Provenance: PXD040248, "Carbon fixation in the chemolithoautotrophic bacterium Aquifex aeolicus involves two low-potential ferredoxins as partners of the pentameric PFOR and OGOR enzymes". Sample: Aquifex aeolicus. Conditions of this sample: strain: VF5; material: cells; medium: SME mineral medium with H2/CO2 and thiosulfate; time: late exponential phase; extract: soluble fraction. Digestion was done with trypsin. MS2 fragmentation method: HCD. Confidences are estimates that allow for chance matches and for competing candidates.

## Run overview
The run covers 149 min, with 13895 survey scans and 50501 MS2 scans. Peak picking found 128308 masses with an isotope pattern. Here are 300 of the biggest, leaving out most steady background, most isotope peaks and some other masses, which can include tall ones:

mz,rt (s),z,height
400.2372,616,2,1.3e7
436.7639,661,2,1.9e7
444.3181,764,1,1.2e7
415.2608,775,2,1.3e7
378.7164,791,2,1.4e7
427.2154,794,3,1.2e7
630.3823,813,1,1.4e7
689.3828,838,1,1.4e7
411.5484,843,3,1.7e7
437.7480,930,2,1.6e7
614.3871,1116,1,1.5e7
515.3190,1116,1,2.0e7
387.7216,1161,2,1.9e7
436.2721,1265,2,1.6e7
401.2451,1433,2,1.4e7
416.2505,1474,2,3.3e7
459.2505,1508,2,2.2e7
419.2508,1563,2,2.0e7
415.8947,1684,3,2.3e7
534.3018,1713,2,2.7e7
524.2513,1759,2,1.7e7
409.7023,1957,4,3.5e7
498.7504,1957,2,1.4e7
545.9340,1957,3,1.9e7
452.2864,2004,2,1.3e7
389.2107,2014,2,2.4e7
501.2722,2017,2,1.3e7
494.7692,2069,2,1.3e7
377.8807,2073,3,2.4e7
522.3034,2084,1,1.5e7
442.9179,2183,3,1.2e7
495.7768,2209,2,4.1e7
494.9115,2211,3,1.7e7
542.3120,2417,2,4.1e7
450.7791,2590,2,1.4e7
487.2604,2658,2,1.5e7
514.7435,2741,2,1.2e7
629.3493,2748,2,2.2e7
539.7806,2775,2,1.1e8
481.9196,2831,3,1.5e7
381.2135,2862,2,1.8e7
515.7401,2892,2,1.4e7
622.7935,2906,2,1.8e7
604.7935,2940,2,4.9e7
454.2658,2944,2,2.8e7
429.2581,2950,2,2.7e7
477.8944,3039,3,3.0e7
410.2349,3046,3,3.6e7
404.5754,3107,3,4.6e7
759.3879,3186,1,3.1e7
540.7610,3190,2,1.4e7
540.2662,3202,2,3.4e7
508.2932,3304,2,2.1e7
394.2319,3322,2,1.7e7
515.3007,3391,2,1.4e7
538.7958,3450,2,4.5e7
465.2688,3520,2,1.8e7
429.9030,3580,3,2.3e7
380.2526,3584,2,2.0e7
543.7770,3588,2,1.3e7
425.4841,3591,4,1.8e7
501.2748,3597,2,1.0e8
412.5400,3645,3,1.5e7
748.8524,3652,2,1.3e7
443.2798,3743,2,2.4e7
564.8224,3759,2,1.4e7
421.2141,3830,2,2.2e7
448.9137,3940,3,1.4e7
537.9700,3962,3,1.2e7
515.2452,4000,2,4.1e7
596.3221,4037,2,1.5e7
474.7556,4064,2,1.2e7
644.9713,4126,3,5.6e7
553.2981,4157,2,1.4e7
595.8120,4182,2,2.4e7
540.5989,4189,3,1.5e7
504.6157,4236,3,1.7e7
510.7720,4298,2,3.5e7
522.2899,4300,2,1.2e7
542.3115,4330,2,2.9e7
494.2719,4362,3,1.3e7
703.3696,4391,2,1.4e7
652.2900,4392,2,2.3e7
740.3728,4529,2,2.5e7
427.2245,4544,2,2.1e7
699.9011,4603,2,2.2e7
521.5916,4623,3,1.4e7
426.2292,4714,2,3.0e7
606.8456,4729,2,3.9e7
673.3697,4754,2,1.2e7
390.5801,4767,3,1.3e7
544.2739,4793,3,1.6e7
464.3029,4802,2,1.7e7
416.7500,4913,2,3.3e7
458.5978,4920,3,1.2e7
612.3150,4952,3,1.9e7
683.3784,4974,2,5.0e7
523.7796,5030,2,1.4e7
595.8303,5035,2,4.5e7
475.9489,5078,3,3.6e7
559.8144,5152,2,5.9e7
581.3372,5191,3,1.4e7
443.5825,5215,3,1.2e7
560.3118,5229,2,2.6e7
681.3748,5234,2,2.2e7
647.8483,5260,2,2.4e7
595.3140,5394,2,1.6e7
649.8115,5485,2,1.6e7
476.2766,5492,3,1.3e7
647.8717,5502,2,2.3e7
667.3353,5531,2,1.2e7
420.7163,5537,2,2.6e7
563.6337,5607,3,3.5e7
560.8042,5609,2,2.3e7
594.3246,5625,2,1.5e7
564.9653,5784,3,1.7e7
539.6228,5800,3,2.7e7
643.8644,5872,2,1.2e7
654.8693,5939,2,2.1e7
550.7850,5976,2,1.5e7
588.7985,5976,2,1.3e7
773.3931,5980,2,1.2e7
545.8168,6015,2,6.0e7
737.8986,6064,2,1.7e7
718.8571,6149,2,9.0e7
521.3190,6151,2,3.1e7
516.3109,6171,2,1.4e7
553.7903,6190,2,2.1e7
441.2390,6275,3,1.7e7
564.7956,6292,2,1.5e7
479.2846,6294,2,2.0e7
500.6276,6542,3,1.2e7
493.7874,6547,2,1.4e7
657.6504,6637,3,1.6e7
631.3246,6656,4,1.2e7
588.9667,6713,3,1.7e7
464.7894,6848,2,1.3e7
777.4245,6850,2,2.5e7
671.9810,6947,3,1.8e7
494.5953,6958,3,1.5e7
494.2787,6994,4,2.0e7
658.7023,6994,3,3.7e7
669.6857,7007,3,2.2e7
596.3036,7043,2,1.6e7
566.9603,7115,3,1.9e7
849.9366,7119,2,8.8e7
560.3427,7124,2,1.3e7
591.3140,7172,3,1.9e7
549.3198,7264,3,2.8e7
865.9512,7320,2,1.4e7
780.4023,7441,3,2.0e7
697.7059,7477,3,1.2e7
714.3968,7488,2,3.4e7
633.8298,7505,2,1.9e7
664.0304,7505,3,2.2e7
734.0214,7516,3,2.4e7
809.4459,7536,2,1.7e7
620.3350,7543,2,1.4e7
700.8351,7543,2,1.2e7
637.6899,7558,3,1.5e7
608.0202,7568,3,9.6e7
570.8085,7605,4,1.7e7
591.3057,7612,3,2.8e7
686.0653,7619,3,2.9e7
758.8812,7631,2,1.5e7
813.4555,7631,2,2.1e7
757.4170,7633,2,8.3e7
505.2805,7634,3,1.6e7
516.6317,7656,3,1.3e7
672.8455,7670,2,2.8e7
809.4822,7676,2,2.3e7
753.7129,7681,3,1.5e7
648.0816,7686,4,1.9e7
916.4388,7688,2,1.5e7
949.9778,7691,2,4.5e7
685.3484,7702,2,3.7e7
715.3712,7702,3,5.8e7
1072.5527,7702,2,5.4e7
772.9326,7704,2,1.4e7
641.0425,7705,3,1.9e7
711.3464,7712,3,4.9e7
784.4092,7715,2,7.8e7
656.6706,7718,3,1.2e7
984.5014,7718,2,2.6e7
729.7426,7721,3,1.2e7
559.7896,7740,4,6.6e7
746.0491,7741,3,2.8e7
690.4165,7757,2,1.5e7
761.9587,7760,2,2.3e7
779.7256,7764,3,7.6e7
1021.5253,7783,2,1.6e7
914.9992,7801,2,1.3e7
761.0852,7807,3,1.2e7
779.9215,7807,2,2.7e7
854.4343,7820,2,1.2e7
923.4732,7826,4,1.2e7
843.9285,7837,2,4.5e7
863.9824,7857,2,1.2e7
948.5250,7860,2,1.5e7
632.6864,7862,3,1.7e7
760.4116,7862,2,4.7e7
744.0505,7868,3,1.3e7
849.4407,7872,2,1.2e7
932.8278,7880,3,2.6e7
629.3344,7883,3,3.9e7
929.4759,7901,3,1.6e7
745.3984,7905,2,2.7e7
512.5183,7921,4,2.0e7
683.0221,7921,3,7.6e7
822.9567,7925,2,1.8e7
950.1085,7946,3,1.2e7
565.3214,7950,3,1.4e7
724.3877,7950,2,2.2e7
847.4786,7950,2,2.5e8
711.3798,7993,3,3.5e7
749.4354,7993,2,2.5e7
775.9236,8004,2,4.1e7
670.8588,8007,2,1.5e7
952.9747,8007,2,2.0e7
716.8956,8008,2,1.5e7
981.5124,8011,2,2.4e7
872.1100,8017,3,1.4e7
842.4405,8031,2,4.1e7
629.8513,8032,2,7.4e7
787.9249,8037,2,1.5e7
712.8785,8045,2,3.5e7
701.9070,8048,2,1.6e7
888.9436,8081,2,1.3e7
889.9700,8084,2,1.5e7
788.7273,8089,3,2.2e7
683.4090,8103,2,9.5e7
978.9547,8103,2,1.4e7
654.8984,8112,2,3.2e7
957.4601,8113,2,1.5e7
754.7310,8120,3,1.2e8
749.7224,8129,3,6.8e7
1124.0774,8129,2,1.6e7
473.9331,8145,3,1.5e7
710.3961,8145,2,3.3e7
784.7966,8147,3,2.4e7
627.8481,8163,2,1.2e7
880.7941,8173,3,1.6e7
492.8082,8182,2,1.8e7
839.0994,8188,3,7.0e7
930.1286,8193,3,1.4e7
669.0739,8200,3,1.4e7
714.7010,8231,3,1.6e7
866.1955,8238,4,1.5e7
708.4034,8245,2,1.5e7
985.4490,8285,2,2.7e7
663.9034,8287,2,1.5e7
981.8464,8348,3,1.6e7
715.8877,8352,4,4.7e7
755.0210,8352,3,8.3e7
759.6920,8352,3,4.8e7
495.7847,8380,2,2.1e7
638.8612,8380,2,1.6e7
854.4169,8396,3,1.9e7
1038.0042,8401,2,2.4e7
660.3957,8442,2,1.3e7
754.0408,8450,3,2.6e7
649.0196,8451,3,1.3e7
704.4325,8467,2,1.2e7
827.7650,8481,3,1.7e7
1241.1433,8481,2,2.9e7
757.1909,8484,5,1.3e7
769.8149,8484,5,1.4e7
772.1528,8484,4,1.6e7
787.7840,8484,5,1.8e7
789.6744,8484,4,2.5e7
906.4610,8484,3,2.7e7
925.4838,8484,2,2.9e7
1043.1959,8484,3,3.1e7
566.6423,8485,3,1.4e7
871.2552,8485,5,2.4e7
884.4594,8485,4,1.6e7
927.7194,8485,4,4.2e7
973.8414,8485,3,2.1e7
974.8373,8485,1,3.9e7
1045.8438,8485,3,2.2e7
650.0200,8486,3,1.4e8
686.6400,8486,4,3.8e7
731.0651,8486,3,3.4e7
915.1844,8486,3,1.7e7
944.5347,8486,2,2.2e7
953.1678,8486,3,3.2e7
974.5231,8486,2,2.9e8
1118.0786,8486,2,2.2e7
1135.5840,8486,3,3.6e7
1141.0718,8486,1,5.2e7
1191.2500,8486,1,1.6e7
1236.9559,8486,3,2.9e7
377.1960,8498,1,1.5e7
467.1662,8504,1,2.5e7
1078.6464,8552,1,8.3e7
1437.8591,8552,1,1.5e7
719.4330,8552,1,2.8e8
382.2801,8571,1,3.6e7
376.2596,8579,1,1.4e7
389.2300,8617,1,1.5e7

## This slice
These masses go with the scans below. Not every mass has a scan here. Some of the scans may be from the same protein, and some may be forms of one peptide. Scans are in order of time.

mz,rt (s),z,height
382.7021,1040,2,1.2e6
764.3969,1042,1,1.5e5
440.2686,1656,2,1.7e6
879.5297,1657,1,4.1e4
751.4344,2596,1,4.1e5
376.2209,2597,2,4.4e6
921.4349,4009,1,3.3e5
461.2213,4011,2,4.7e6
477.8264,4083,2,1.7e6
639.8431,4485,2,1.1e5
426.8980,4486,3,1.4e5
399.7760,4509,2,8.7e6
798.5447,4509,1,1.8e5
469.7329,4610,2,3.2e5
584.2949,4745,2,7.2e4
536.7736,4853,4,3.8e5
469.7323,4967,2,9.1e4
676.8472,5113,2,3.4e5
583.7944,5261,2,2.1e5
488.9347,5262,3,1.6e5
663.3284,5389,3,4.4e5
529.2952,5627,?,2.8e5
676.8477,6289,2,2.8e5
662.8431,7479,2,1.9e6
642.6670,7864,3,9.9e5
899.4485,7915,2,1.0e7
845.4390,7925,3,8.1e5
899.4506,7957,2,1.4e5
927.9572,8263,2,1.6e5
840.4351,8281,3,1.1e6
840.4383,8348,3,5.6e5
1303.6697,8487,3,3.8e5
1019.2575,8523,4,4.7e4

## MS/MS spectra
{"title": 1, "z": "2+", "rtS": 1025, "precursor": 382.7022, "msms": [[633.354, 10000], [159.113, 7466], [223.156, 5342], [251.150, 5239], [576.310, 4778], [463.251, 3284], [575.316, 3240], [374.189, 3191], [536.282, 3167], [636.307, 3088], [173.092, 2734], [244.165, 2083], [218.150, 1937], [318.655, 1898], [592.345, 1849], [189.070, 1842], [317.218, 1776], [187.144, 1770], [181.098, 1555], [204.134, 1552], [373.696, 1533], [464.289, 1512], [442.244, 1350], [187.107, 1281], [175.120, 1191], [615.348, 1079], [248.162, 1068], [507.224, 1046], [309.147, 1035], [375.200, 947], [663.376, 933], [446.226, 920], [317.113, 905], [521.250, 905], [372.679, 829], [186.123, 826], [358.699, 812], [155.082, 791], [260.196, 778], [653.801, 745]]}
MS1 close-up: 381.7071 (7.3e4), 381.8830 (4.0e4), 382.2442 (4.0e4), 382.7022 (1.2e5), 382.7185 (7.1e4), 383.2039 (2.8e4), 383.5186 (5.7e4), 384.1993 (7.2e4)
Proposed sequence: MGLTNTK - strong
Matched peaks:
y2: 248.162
y4: 463.251
y6: 633.354
b2: 189.070
y4-NH3: 446.226
y6-H2O: 615.348
p-H2O 2+: 373.696
p-NH3 2+: 374.189

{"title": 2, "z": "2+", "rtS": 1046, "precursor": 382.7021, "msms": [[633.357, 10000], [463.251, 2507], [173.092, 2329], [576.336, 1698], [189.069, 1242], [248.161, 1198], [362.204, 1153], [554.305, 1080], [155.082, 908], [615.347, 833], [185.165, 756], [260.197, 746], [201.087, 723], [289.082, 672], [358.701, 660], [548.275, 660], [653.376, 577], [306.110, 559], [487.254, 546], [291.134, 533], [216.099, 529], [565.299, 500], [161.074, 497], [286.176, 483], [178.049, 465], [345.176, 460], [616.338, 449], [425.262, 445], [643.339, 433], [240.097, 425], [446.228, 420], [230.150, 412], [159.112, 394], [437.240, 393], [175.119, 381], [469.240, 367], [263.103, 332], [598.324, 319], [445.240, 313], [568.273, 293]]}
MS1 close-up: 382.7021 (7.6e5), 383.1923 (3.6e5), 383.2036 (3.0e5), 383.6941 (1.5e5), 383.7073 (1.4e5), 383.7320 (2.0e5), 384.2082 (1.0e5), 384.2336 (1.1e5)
Same precursor as scan 1 and at about the same time. Shared peaks include scan 1's b2, y2, y4 and y6.
Proposed sequence: MGLTNTK - very strong
Matched peaks:
y2: 248.161
y3: 362.204
y4: 463.251
y5: 576.336
y6: 633.357
b2: 189.069
y2-H2O: 230.150
y3-NH3: 345.176
y4-H2O: 445.240
y4-NH3: 446.228
y6-H2O: 615.347
a2: 161.074
int(TN): 216.099

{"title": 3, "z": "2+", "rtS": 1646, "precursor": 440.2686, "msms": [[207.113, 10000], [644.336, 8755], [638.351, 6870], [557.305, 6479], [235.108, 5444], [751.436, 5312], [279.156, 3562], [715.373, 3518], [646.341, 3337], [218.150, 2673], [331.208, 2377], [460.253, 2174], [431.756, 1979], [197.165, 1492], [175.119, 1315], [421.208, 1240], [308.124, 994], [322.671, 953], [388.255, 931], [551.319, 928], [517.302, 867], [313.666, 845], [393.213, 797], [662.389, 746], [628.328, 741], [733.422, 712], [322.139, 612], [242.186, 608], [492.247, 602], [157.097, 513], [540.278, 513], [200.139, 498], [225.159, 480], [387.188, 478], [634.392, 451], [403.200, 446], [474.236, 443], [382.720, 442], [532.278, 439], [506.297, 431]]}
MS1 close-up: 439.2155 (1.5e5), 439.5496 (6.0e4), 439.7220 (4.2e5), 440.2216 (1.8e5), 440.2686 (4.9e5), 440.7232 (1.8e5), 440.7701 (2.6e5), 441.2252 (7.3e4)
Proposed sequence: KLSYGIAK - very strong
Matched peaks:
y2: 218.150
y4: 388.255
y5: 551.319
y6: 638.351
y7: 751.436
b2: 242.186
b6: 662.389
b7: 733.422
y2-H2O: 200.139
b2-NH3: 225.159
b5-NH3: 532.278
a6: 634.392
p-NH3 2+: 431.756
int(SYG): 308.124
int(LSYG): 421.208
Further peaks fit a co-eluting peptide: YASPEGVR, 2+, precursor 439.72. Ions: y1 175.119, b2 235.108, b3 322.139, y3 331.208, y4 460.253, y5 557.305, y6 644.336, y7 715.373

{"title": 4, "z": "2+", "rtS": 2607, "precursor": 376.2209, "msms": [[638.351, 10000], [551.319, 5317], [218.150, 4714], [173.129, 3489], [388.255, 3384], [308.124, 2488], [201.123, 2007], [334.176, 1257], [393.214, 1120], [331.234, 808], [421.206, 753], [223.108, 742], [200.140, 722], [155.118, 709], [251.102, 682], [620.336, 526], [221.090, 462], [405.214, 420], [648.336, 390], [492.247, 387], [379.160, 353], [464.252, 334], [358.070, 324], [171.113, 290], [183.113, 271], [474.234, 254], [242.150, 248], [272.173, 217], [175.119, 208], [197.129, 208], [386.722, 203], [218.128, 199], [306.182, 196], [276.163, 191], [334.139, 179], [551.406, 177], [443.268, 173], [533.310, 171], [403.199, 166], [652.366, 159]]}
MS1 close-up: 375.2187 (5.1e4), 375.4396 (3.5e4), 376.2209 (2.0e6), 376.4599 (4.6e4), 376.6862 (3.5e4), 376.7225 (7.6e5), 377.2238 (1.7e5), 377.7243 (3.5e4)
Compared with scan 3, this peptide measures about 128.10 Da lighter. The peaks in common include scan 3's y2, y4, y5 and y6.
Proposed sequence: LSYGIAK - very strong
Matched peaks:
y2: 218.150
y3: 331.234
y4: 388.255
y5: 551.319
y5 2+: 276.163
y6: 638.351
b2: 201.123
b4: 421.206
y2-H2O: 200.140
y6-H2O: 620.336
b2-H2O: 183.113
b4-H2O: 403.199
a2: 173.129
a4: 393.214
int(GI): 171.113
int(YG): 221.090
int(SY-CO): 223.108
int(GIA): 242.150
int(SY): 251.102
int(SYG): 308.124
int(YGI): 334.176
int(YGIA): 405.214

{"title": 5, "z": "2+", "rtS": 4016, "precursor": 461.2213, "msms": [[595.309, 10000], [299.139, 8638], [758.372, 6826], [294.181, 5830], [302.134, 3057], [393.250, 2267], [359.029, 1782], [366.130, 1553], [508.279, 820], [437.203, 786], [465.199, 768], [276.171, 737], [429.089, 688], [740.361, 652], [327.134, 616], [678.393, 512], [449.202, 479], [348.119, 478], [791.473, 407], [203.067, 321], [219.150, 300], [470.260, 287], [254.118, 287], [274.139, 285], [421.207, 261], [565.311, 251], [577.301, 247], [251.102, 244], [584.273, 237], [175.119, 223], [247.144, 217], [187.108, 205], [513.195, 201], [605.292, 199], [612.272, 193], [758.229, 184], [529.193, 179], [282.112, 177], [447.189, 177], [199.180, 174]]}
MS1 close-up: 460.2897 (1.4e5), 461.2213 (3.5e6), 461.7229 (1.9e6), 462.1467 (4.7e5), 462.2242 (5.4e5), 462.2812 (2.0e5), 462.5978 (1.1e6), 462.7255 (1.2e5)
Proposed sequence: YYSDVFK - very strong
Matched peaks:
y2: 294.181
y3: 393.250
y4: 508.279
y5: 595.309
y6: 758.372
b2: 327.134
b4: 529.193
y2-H2O: 276.171
y5-H2O: 577.301
y6-H2O: 740.361
a2: 299.139
int(SD): 203.067
int(VF-CO): 219.150
int(VF): 247.144
int(YS): 251.102
int(SDV): 302.134
int(YSD-H2O): 348.119
int(YSD): 366.130
int(SDVF): 449.202
int(YSDV): 465.199

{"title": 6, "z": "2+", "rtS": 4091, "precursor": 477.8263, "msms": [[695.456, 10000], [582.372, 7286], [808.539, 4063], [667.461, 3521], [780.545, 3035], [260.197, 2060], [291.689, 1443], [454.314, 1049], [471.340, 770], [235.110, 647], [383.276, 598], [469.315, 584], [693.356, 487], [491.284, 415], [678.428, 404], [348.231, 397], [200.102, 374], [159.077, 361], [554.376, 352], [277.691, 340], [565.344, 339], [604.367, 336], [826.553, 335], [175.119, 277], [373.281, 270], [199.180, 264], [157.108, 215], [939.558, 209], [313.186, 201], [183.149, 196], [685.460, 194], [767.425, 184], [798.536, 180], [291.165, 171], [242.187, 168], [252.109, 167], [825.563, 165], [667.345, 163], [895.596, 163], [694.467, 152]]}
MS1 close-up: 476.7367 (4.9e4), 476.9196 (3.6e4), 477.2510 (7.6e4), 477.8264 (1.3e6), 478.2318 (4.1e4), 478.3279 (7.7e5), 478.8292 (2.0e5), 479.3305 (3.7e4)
Proposed sequence: RLIAQLIK - very strong
Matched peaks:
y2: 260.197
y3: 373.281
y6: 685.460
y7: 798.536
b3: 383.276
b4: 454.314
b5: 582.372
b5 2+: 291.689
b6: 695.456
b6 2+: 348.231
b7: 808.539
y2-H2O: 242.187
b5-NH3: 565.344
b6-NH3: 678.428
a5: 554.376
a6: 667.461
a7: 780.545
p-NH3 2+: 469.315
int(AQ): 200.102
int(IAQ): 313.186

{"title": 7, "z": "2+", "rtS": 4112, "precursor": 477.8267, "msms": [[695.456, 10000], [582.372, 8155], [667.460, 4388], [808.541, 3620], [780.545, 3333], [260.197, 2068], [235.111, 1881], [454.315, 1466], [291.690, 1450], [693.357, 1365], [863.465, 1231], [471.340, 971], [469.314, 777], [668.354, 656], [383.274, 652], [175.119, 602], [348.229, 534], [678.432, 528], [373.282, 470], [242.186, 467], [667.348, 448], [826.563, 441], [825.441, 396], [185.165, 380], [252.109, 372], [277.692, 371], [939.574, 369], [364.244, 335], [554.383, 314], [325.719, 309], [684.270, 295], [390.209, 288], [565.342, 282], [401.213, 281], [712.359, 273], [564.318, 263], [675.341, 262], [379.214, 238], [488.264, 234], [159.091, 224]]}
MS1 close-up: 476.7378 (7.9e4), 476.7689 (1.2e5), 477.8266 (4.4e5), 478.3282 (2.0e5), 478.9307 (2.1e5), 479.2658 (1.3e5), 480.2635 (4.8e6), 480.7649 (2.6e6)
Same precursor as scan 6 and at about the same time. Recurring here: that scan's b4, b5, b5 2+, b6, b6 2+, b7, y2 and y3.
Proposed sequence: RLIAQLIK - very strong
Matched peaks:
y2: 260.197
y3: 373.282
b3: 383.274
b4: 454.315
b5: 582.372
b5 2+: 291.690
b6: 695.456
b6 2+: 348.229
b7: 808.541
y2-H2O: 242.186
b5-NH3: 565.342
b6-NH3: 678.432
a6: 667.460
a7: 780.545
p-NH3 2+: 469.314

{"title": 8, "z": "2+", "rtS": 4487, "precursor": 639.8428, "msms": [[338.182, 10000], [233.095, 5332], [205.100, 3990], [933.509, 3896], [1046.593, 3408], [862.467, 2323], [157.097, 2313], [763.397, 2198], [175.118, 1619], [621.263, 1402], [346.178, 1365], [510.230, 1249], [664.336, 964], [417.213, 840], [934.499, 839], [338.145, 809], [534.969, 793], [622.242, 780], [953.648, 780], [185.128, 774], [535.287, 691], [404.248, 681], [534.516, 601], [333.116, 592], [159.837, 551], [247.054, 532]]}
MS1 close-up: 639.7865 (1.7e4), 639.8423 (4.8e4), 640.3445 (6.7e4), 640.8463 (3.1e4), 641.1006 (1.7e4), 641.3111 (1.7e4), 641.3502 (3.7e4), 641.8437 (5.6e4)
Proposed sequence: TMLAVVEMEKK - very strong
Matched peaks:
y3: 404.248
y4: 535.287
y5: 664.336
y6: 763.397
y7: 862.467
y8: 933.509
y9: 1046.593
b2: 233.095
b3: 346.178
b4: 417.213
a2: 205.100
int(LA): 185.128

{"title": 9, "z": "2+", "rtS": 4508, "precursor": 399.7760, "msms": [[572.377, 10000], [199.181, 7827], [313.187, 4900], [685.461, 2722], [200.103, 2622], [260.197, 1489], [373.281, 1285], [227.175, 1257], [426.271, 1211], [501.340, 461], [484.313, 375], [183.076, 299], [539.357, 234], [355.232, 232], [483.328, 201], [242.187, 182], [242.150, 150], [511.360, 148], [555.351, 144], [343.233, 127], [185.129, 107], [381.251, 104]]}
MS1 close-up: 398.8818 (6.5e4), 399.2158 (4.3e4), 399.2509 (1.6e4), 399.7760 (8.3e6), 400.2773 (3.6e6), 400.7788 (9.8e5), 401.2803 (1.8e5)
Relative to scan 6, this peptide measures about 156.10 Da lighter. Shared peaks include scan 6's y2, y3 and y6. Shifted by that mass: scan 6's b3 to 227.175 (b2 here), b5 to 426.271 (b4 here), b6 to 539.357 (b5 here).
Proposed sequence: LIAQLIK - very strong
Matched peaks:
y2: 260.197
y3: 373.281
y4: 501.340
y5: 572.377
y6: 685.461
y6 2+: 343.233
b2: 227.175
b4: 426.271
b5: 539.357
y2-H2O: 242.187
y4-H2O: 483.328
y4-NH3: 484.313
y5-NH3: 555.351
a2: 199.181
a5: 511.360
int(IA): 185.129
int(AQ): 200.103
int(QL): 242.150
int(IAQ): 313.187
int(QLI): 355.232

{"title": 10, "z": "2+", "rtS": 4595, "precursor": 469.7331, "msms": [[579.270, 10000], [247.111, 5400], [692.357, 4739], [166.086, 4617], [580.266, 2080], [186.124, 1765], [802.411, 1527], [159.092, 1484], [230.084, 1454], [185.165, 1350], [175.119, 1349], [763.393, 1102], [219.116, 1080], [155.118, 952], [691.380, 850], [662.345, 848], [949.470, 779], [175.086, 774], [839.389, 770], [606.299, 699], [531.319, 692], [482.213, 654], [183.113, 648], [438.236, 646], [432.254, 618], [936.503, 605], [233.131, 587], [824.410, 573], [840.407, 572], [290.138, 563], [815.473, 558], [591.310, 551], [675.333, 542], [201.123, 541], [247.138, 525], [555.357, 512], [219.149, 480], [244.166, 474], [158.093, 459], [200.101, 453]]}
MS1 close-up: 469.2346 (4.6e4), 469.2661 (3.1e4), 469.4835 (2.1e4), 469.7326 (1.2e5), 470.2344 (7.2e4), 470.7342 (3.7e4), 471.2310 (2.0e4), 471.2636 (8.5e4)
Proposed sequence: VM(ox)IPFC(cam)R - very strong
Matched peaks:
y1: 175.119
y3: 482.213
y4: 579.270
y4 2+: 290.138
y5: 692.357
y6: 839.389
b2: 247.111
y1-NH3: 158.093
y5-NH3: 675.333
b2-CH4SO: 183.113
a2: 219.116

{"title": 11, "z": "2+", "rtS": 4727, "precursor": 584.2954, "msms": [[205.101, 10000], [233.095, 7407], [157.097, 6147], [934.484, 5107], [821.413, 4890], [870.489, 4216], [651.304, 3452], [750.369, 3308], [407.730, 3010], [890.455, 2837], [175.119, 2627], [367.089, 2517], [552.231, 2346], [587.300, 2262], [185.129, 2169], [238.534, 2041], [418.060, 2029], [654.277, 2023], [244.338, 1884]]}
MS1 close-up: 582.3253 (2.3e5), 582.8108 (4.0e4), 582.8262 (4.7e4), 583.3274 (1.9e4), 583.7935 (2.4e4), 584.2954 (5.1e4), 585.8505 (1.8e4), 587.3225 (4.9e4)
Proposed sequence: TMLAVVEM(ox)EK selected as M+1 - very strong
Matched peaks:
y4: 552.231
y5: 651.304
y6: 750.369
y7: 821.413
y8: 934.484
b2: 233.095
y5-CH4SO: 587.300
y8-CH4SO: 870.489
a2: 205.101
int(LA): 185.129

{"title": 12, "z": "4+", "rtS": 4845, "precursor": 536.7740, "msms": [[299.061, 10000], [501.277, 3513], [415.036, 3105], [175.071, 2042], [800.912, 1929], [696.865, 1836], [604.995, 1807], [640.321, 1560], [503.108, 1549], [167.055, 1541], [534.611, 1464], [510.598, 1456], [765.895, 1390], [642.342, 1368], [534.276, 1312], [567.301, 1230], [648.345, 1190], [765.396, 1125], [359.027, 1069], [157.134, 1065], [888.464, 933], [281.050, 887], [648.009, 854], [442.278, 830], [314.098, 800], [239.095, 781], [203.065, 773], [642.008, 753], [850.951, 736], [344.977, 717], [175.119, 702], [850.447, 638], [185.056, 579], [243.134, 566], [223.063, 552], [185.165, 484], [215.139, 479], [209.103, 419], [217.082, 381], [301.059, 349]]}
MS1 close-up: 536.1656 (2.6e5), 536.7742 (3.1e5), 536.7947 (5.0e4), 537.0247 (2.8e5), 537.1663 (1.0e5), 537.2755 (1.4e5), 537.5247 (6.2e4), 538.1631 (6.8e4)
Proposed sequence: DSELVAHLYDERNEAVKR - very strong
Matched peaks:
y1: 175.119
y8 2+: 501.277
y10 2+: 640.321
y11 2+: 696.865
y12 2+: 765.396
y12 3+: 510.598
y13 2+: 800.912
y13 3+: 534.276
y14 2+: 850.447
y14 3+: 567.301
y15 3+: 604.995
y16 3+: 648.009
b2: 203.065
b2-H2O: 185.056
b3-H2O: 314.098
a2: 175.071
int(AH): 209.103
int(EL-CO): 215.139
int(SE): 217.082
int(EL): 243.134
y13 3+ 13C: 534.611
y16 3+ 13C: 648.345
y12 2+ 13C: 765.895
y14 2+ 13C: 850.951

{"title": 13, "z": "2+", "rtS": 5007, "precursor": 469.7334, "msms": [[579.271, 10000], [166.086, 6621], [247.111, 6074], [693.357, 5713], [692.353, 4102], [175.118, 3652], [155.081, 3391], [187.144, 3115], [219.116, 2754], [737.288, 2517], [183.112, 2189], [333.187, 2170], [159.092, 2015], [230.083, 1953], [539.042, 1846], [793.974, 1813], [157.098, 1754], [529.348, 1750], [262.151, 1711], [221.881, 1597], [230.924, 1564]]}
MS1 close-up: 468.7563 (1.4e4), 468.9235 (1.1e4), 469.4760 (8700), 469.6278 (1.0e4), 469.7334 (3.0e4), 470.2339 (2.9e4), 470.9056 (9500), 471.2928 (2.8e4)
Same precursor as scan 10, but 7 min later. Shared peaks include that scan's b2, y1, y4 and y5.
Proposed sequence: VM(ox)IPFC(cam)R - very strong
Matched peaks:
y1: 175.118
y4: 579.271
y5: 692.353
b2: 247.111
b2-CH4SO: 183.112
a2: 219.116

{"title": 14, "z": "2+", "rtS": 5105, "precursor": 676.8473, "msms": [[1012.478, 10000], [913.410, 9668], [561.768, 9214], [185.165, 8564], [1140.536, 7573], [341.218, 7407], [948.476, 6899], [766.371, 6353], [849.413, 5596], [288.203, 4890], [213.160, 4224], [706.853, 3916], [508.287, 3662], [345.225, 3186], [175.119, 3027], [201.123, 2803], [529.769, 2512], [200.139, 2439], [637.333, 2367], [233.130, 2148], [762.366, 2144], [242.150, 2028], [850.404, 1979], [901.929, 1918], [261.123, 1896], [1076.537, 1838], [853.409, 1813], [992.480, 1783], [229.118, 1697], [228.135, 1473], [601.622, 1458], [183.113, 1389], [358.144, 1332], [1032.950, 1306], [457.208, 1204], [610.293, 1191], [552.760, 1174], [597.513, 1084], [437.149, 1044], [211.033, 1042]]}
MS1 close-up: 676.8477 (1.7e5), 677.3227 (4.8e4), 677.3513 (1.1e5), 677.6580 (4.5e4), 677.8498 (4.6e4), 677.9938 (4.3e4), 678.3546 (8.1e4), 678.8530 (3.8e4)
Proposed sequence: VLQVM(ox)EEYGLR - very strong
Matched peaks:
y1: 175.119
y2: 288.203
y3: 345.225
y4: 508.287
y5: 637.333
y6: 766.371
y7: 913.410
y7 2+: 457.208
y8: 1012.478
y9: 1140.536
b2: 213.160
b3: 341.218
y7-CH4SO: 849.413
y8-CH4SO: 948.476
y9-CH4SO: 1076.537
y9-H2O 2+: 561.768
a2: 185.165
int(QV-CO): 200.139
int(QV): 228.135
int(LQ): 242.150

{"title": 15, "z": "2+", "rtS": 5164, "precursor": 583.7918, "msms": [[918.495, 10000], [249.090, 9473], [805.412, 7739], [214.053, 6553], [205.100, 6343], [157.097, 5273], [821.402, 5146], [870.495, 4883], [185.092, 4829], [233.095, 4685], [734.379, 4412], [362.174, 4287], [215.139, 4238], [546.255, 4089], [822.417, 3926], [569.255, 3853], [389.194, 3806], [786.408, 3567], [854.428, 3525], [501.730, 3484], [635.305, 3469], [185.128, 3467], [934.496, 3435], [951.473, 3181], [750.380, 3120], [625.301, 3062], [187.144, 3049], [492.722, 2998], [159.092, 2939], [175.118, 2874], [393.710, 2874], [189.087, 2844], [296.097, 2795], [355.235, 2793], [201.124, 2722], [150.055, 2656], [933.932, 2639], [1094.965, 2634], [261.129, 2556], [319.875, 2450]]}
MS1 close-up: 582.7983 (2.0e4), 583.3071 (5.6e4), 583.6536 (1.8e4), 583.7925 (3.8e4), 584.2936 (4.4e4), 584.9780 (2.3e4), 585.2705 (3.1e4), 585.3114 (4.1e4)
Proposed sequence: TM(ox)LAVVEMEK - strong
Matched peaks:
y5: 635.305
y6: 734.379
y7: 805.412
y8: 918.495
b2: 249.090
b3: 362.174
b2-CH4SO: 185.092

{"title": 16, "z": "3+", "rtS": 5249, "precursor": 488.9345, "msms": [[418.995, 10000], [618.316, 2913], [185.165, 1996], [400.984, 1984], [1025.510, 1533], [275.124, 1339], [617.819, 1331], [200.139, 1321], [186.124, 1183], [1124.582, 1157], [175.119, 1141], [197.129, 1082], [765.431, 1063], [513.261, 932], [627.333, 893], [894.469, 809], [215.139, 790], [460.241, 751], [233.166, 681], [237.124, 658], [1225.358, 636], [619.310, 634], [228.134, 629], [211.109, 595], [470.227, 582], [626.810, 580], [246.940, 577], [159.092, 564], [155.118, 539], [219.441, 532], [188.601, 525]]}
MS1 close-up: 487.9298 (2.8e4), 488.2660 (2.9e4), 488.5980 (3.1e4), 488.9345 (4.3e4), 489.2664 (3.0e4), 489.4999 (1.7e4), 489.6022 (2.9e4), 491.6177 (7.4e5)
Relative to scan 14, this peptide measures about 112.10 Da heavier. Moved by the same mass, divided by the ion's charge: that scan's y7 to 1025.510 (y8 here), y7 2+ to 513.261 (y8 2+ here), y8 to 1124.582 (y9 here).
Proposed sequence: VLQVMEEYGLRK - strong
Matched peaks:
y6: 765.431
y7: 894.469
y8: 1025.510
y8 2+: 513.261
y9: 1124.582
y3-NH3 2+: 200.139
y10-H2O 2+: 617.819
y10-NH3 2+: 618.316
a2: 185.165

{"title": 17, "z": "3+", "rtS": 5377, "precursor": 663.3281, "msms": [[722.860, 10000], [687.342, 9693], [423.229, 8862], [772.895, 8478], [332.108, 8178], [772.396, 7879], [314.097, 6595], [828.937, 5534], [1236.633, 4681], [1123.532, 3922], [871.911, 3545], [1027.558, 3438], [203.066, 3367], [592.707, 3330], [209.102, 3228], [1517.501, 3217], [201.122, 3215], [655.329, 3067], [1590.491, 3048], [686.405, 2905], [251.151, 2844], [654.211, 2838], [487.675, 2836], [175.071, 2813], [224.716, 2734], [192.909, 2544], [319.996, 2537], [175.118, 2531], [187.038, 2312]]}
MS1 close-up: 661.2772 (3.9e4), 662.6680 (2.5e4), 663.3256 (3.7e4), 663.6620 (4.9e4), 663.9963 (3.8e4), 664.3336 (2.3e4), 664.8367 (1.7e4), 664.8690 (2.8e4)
Compared with scan 12, the neutral mass is about 156.10 Da lighter. Recurring here: that scan's b2. Shifted by that mass, divided by the ion's charge: that scan's y8 2+ to 423.229 (y7 2+ here), y12 2+ to 687.342 (y11 2+ here), y13 2+ to 722.860 (y12 2+ here), y14 2+ to 772.396 (y13 2+ here).
Proposed sequence: DSELVAHLYDERNEAVK - very strong
Matched peaks:
y7 2+: 423.229
y9: 1123.532
y10: 1236.633
y11 2+: 687.342
y12 2+: 722.860
y13 2+: 772.396
y14 2+: 828.937
b2: 203.066
b3: 332.108
b15 2+: 871.911
b3-H2O: 314.097
a2: 175.071
int(AH): 209.102
int(HL): 251.151
y13 2+ 13C: 772.895

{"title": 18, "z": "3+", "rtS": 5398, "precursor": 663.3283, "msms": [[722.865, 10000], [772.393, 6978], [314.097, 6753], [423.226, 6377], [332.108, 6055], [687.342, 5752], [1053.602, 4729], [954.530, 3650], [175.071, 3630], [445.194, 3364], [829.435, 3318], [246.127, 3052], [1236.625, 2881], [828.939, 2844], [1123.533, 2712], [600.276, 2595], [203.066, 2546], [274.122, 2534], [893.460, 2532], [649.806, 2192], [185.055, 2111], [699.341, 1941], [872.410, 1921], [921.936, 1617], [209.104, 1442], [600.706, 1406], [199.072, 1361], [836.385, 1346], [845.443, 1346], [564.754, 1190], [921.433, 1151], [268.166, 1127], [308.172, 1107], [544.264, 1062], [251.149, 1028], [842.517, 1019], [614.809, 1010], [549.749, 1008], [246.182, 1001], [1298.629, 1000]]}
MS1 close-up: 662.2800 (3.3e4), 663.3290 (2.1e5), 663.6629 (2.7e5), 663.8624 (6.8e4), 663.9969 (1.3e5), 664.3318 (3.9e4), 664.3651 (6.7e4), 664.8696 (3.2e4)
Same precursor as scan 17 and at about the same time. The peaks in common include that scan's b3, y7 2+, y9, y10, y11 2+, y12 2+, y13 2+ and y14 2+.
Proposed sequence: DSELVAHLYDERNEAVK - very strong
Matched peaks:
y2: 246.182
y7: 845.443
y7 2+: 423.226
y9: 1123.533
y10: 1236.625
y11 2+: 687.342
y12 2+: 722.865
y13 2+: 772.393
y14 2+: 828.939
y15 2+: 893.460
b2: 203.066
b3: 332.108
b4: 445.194
b5: 544.264
b14 2+: 836.385
b16 2+: 921.433
b2-H2O: 185.055
b3-H2O: 314.097
a2: 175.071
int(AH): 209.104
int(HL): 251.149
int(VAH): 308.172
y14 2+ 13C: 829.435
b16 2+ 13C: 921.936

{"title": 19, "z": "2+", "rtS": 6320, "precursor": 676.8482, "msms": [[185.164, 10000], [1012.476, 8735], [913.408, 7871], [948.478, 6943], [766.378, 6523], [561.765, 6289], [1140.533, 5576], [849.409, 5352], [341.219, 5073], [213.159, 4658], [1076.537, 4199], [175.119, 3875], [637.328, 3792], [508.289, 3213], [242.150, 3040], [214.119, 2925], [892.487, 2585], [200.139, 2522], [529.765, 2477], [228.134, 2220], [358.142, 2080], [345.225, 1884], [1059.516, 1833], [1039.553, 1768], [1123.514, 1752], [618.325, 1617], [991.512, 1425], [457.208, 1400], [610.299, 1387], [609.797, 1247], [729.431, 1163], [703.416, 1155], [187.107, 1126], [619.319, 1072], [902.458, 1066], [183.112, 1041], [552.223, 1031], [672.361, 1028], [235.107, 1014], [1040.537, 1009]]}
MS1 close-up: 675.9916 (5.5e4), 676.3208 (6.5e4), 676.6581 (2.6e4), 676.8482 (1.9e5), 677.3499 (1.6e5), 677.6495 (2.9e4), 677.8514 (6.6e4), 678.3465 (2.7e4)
The same precursor as scan 14, but 20 min later. Recurring here: scan 14's y3, y4, y5, y6, y7, y7 2+, y8 and y9.
Proposed sequence: VLQVM(ox)EEYGLR - very strong
Matched peaks:
y1: 175.119
y3: 345.225
y4: 508.289
y5: 637.328
y6: 766.378
y7: 913.408
y7 2+: 457.208
y8: 1012.476
y9: 1140.533
b2: 213.159
b3: 341.219
y5-H2O: 619.319
y7-CH4SO: 849.409
y8-CH4SO: 948.478
y9-CH4SO: 1076.537
y9-NH3: 1123.514
y9-H2O 2+: 561.765
a2: 185.164
int(QV-CO): 200.139
int(QV): 228.134
int(LQ): 242.150

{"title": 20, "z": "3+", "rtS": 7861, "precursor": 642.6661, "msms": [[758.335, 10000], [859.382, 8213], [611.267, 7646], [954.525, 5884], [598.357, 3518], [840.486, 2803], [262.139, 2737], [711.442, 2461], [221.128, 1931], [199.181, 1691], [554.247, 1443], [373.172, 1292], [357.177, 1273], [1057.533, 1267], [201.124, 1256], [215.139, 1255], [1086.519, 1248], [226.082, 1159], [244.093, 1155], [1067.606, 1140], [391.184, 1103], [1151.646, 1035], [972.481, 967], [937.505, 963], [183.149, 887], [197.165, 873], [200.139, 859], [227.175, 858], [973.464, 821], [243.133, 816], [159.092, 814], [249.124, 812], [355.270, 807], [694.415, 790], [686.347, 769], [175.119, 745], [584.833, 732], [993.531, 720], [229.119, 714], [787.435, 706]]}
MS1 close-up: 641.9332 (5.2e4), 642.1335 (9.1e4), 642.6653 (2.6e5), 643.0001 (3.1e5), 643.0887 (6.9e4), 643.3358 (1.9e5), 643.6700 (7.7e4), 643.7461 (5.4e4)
Proposed sequence: KILQDIENLTFGYEDK - very strong
Matched peaks:
y2: 262.139
y3: 391.184
y4: 554.247
y5: 611.267
y6: 758.335
y7: 859.382
y9: 1086.519
b3: 355.270
b5: 598.357
b6: 711.442
b7: 840.486
b8: 954.525
b9: 1067.606
b10 2+: 584.833
y3-H2O: 373.172
b6-NH3: 694.415
b8-NH3: 937.505
int(IL-CO): 199.181
int(DI-CO): 201.124
int(LT): 215.139
int(TF-CO): 221.128
int(IL): 227.175
int(DI): 229.119
int(IE): 243.133
int(QD): 244.093
int(TF): 249.124
int(LQD): 357.177

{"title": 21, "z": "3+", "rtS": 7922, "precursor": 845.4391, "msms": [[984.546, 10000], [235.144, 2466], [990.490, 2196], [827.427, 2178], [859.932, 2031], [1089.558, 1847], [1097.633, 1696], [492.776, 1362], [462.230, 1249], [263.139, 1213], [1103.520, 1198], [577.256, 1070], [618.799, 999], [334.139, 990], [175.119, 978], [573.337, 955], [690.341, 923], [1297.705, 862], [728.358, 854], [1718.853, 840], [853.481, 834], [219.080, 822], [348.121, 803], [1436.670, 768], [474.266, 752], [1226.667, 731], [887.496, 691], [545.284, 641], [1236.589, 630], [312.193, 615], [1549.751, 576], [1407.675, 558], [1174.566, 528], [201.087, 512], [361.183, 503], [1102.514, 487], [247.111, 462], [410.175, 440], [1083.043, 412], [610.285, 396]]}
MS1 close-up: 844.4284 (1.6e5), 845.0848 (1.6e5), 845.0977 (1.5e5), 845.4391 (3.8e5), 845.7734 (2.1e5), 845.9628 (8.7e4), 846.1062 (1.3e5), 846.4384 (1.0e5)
Proposed sequence: KGENGLEVYVM(ox)AELPSNIVLADR selected as M+1 - very strong
Matched peaks:
y1: 175.119
y3: 361.183
y4: 474.266
y5: 573.337
y8: 887.496
y9: 984.546
y9 2+: 492.776
y10: 1097.633
y11: 1226.667
y12: 1297.705
b7: 728.358
b8: 827.427
b9: 990.490
b10: 1089.558
b10 2+: 545.284
b11: 1236.589
b11 2+: 618.799
b13: 1436.670
b14: 1549.751
b11-NH3 2+: 610.285
int(AE): 201.087
int(M(ox)A): 219.080
int(VY-CO): 235.144
int(VM(ox)): 247.111
int(VY): 263.139
int(M(ox)AE): 348.121
int(YVM(ox)): 410.175

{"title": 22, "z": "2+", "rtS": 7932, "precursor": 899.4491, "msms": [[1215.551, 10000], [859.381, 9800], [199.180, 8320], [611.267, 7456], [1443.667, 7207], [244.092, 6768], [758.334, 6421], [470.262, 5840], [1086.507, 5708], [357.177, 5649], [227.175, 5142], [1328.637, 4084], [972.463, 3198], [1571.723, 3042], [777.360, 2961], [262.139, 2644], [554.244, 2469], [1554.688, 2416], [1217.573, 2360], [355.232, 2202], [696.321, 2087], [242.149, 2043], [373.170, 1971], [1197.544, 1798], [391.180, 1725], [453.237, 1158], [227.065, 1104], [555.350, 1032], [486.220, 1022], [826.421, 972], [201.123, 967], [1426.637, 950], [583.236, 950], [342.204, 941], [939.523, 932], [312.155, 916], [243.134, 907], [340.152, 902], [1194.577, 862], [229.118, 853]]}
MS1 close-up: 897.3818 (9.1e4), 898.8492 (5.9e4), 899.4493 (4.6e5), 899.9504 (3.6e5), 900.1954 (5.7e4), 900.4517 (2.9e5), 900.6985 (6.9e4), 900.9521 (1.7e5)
Relative to scan 20, this peptide measures about 128.09 Da lighter. Shared peaks include that scan's y2, y3, y4, y5, y6, y7 and y9. Moved by the same mass: scan 20's b3 to 227.175 (b2 here), b5 to 470.262 (b4 here), b8 to 826.421 (b7 here), b9 to 939.523 (b8 here).
Proposed sequence: ILQDIENLTFGYEDK - very strong
Matched peaks:
y2: 262.139
y3: 391.180
y4: 554.244
y5: 611.267
y6: 758.334
y7: 859.381
y8: 972.463
y9: 1086.507
y10: 1215.551
y11: 1328.637
y12: 1443.667
y13: 1571.723
b2: 227.175
b3: 355.232
b4: 470.262
b7: 826.421
b8: 939.523
y3-H2O: 373.170
y10-H2O: 1197.544
y12-NH3: 1426.637
y13-NH3: 1554.688
y13-H2O 2+: 777.360
b4-NH3: 453.237
a2: 199.180
int(DI-CO): 201.123
int(DI): 229.118
int(LQ): 242.149
int(IE): 243.134
int(QD): 244.092
int(LQD): 357.177
int(QDIE): 486.220

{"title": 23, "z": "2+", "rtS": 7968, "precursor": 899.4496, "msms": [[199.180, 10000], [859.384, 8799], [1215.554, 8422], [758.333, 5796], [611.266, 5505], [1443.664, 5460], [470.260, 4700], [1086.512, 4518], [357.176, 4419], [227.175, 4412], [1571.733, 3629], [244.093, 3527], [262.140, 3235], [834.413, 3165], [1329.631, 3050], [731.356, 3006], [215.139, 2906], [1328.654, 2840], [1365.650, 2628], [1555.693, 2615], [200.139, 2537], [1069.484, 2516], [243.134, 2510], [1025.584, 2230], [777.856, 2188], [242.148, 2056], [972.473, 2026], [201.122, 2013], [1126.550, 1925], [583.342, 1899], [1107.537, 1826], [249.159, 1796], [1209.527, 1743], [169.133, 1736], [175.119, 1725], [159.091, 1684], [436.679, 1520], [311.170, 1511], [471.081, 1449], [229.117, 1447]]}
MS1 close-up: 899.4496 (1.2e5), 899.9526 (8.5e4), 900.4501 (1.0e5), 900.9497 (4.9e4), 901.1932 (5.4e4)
The same precursor as scan 22. Shared peaks include scan 22's y6, y7, y8, y9, y10, y11, y12 and y13.
Proposed sequence: ILQDIENLTFGYEDK - very strong
Matched peaks:
y2: 262.140
y5: 611.266
y6: 758.333
y7: 859.384
y8: 972.473
y9: 1086.512
y10: 1215.554
y11: 1328.654
y12: 1443.664
y13: 1571.733
b2: 227.175
b4: 470.260
b5: 583.342
y9-NH3: 1069.484
y13-NH3 2+: 777.856
a2: 199.180
int(DI-CO): 201.122
int(LT): 215.139
int(DI): 229.117
int(LQ): 242.148
int(IE): 243.134
int(QD): 244.093
int(LQD): 357.176

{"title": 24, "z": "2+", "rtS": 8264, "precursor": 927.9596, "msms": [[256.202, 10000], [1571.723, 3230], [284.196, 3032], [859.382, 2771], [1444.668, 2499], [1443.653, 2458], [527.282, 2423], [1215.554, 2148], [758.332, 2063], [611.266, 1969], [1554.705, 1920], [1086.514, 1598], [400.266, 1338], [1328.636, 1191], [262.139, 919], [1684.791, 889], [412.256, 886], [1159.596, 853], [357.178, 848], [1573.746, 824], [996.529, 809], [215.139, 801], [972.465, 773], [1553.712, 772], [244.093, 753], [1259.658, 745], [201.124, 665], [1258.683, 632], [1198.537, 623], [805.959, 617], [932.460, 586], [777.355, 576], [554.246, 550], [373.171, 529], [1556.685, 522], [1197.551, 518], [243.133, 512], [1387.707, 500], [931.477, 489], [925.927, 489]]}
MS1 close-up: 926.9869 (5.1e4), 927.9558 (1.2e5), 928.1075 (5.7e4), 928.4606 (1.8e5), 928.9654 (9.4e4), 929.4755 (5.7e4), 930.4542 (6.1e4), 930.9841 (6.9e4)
Against scan 23, this peptide measures about 57.02 Da heavier. The peaks in common include that scan's y6, y7, y8, y9, y10, y11, y12 and y13. Moved by the same mass: that scan's b2 to 284.196, b4 to 527.282.
Proposed sequence: (cam)-ILQDIENLTFGYEDK - moderate
Matched peaks:
y2: 262.139
y4: 554.246
y5: 611.266
y6: 758.332
y7: 859.382
y8: 972.465
y9: 1086.514
y10: 1215.554
y11: 1328.636
y12: 1443.653
y13: 1571.723
y14: 1684.791
b2: 284.196
b3: 412.256
b4: 527.282
b8: 996.529
y3-H2O: 373.171
y10-H2O: 1197.551
y10-NH3: 1198.537
y13-H2O: 1553.712
y13-NH3: 1554.705
y13-H2O 2+: 777.355
a2: 256.202
int(LT): 215.139
int(IE): 243.133
int(QD): 244.093
int(LQD): 357.178
y12 13C: 1444.668

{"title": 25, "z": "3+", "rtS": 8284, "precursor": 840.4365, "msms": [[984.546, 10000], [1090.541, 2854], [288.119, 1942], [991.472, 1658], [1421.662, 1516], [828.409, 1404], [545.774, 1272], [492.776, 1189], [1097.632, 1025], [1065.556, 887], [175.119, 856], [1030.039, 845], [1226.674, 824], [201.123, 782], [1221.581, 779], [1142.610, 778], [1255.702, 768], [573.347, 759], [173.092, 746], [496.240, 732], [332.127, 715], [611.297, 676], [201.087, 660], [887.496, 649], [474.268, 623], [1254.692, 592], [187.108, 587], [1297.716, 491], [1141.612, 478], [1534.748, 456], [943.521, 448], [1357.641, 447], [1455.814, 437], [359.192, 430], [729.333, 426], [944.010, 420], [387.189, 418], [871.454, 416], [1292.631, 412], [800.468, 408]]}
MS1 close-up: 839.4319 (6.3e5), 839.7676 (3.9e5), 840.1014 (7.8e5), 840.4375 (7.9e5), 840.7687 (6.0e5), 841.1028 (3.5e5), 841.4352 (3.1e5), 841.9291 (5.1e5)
Proposed sequence: KGEN(deam)GLEVYVMAELPSNIVLADR selected as M+1 - strong
Matched peaks:
y1: 175.119
y4: 474.268
y7: 800.468
y8: 887.496
y9: 984.546
y9 2+: 492.776
y10: 1097.632
y11: 1226.674
y12: 1297.716
b8: 828.409
b9: 991.472
b9 2+: 496.240
b10: 1090.541
b10 2+: 545.774
b11: 1221.581
b11 2+: 611.297
b12: 1292.631
b13: 1421.662
b14: 1534.748
int(AE-CO): 173.092
int(AE): 201.087
int(MAE): 332.127

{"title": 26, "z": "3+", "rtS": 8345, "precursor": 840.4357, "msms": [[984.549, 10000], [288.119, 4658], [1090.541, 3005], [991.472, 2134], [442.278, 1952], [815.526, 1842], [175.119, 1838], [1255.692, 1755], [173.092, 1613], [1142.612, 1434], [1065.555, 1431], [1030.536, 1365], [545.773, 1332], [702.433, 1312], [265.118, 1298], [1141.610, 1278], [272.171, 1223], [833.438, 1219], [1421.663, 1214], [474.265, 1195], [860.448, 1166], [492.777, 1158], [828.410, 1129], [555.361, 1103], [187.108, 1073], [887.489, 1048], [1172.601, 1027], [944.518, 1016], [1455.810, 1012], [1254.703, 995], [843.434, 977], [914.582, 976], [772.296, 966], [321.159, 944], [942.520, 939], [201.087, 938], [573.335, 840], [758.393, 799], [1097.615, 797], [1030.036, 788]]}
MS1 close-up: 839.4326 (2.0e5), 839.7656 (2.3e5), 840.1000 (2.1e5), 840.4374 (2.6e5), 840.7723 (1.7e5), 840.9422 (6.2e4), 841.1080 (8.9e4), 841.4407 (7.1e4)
Proposed sequence: KGEN(deam)GLEVYVMAELPSNIVLADR selected as M+1 - strong
Matched peaks:
y1: 175.119
y4: 474.265
y5: 573.335
y8: 887.489
y9: 984.549
y9 2+: 492.777
b8: 828.410
b9: 991.472
b10: 1090.541
b10 2+: 545.773
b13: 1421.663
b22 2+: 1172.601
int(AE-CO): 173.092
int(AE): 201.087

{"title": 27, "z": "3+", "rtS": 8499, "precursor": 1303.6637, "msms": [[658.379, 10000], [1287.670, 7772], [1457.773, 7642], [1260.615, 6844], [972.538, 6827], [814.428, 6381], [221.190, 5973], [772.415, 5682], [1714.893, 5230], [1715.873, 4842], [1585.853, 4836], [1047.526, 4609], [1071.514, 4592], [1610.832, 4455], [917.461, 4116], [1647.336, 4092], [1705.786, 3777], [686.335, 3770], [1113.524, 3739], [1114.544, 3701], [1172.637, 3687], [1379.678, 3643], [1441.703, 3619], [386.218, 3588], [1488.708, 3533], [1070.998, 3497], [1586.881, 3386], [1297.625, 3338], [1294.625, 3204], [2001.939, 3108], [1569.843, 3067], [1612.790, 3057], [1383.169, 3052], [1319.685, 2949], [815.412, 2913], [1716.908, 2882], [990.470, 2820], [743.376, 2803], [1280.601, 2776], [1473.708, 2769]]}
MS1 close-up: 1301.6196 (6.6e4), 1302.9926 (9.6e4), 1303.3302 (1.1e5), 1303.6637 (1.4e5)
Proposed sequence: KVGIC(cam)GQAPSDFPEFAQFLVEQGIDSISLNPDSVLK selected as M+3 - strong
Matched peaks:
y6: 658.379
y7: 772.415
y9: 972.538
y11: 1172.637
y12: 1287.670
y14: 1457.773
y15: 1585.853
y16: 1714.893
b7: 743.376
b8: 814.428
b11: 1113.524
b12: 1260.615
b18 2+: 990.470

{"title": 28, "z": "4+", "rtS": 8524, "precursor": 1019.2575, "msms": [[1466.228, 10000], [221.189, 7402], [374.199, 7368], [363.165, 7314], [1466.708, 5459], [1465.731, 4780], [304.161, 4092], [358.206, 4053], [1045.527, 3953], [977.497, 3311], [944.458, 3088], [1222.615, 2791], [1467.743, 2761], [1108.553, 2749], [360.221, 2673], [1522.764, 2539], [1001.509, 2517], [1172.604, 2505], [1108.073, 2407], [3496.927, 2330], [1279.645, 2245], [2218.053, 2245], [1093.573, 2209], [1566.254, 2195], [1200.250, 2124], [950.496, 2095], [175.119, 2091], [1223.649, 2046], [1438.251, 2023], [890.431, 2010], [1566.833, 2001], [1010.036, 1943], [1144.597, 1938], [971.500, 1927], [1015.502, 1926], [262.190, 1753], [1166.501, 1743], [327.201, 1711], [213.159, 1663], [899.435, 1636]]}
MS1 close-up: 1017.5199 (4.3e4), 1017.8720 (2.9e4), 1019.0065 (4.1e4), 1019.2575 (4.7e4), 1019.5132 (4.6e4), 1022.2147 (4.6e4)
Proposed sequence: YAQIFDGFSIGSNDLTQLTLGLDRDSELVAHLYDER selected as M+2 - weak; else YAQIFDGFSIGSN(deam)DLTQLTLGLDRDSELVAHLYDER selected as M+1 - very weak
Matched peaks for the leading candidate:
y1: 175.119
y2: 304.161
y16 2+: 944.458
y19 2+: 1108.073
y21 2+: 1222.615
y26 2+: 1465.731
y26 3+: 977.497
b3: 363.165
y26 2+ 13C: 1466.228

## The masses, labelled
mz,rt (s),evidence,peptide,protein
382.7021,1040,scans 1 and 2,MGLTNTK,ppsA
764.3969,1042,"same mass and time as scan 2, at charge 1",MGLTNTK,ppsA
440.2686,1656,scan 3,KLSYGIAK,ppsA
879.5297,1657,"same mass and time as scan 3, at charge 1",KLSYGIAK,ppsA
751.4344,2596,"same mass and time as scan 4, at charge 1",LSYGIAK,ppsA
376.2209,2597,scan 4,LSYGIAK,ppsA
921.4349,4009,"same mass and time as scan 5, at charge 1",YYSDVFK,ppsA
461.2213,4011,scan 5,YYSDVFK,ppsA
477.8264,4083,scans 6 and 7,RLIAQLIK,ppsA
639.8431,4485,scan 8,TMLAVVEMEKK,ppsA
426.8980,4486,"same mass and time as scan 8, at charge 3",TMLAVVEMEKK,ppsA
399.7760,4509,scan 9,LIAQLIK,ppsA
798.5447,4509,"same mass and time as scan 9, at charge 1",LIAQLIK,ppsA
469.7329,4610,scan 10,VM(ox)IPFC(cam)R,ppsA
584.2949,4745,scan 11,TMLAVVEM(ox)EK selected as M+1,ppsA
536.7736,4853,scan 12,DSELVAHLYDERNEAVKR,ppsA
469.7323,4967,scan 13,VM(ox)IPFC(cam)R,ppsA
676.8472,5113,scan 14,VLQVM(ox)EEYGLR,ppsA
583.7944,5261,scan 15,TM(ox)LAVVEMEK,ppsA
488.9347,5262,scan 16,VLQVMEEYGLRK,ppsA
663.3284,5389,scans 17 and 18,DSELVAHLYDERNEAVK,ppsA
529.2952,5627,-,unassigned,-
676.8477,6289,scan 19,VLQVM(ox)EEYGLR,ppsA
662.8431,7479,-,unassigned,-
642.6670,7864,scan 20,KILQDIENLTFGYEDK,ppsA
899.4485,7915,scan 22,ILQDIENLTFGYEDK,ppsA
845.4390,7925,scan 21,KGENGLEVYVM(ox)AELPSNIVLADR selected as M+1,ppsA
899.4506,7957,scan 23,ILQDIENLTFGYEDK,ppsA
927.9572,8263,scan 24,(cam)-ILQDIENLTFGYEDK (uncertain),"ppsA, if the peptide is right"
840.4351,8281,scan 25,KGEN(deam)GLEVYVMAELPSNIVLADR selected as M+1,ppsA
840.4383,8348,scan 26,KGEN(deam)GLEVYVMAELPSNIVLADR selected as M+1,ppsA
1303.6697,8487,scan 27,KVGIC(cam)GQAPSDFPEFAQFLVEQGIDSISLNPDSVLK selected as M+3,ppsA
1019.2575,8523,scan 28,YAQIFDGFSIGSNDLTQLTLGLDRDSELVAHLYDER selected as M+2 (uncertain),"ppsA, if the peptide is right"

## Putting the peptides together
- Scans 1, 2, 3, 4, 5, 6, 7, 8, 9, 10, 11, 12, 13, 14, 15, 16, 17, 18, 19, 20, 21, 22, 23, 25, 26 and 27: 17 peptides of Phosphoenolpyruvate synthase (ppsA, O67899). These scans cover residues 594-609, 616-623, 671-677, 694-707, 715-748, 773-797 and 805-851 of its 856 residues. Scans 24 and 28 may belong here too.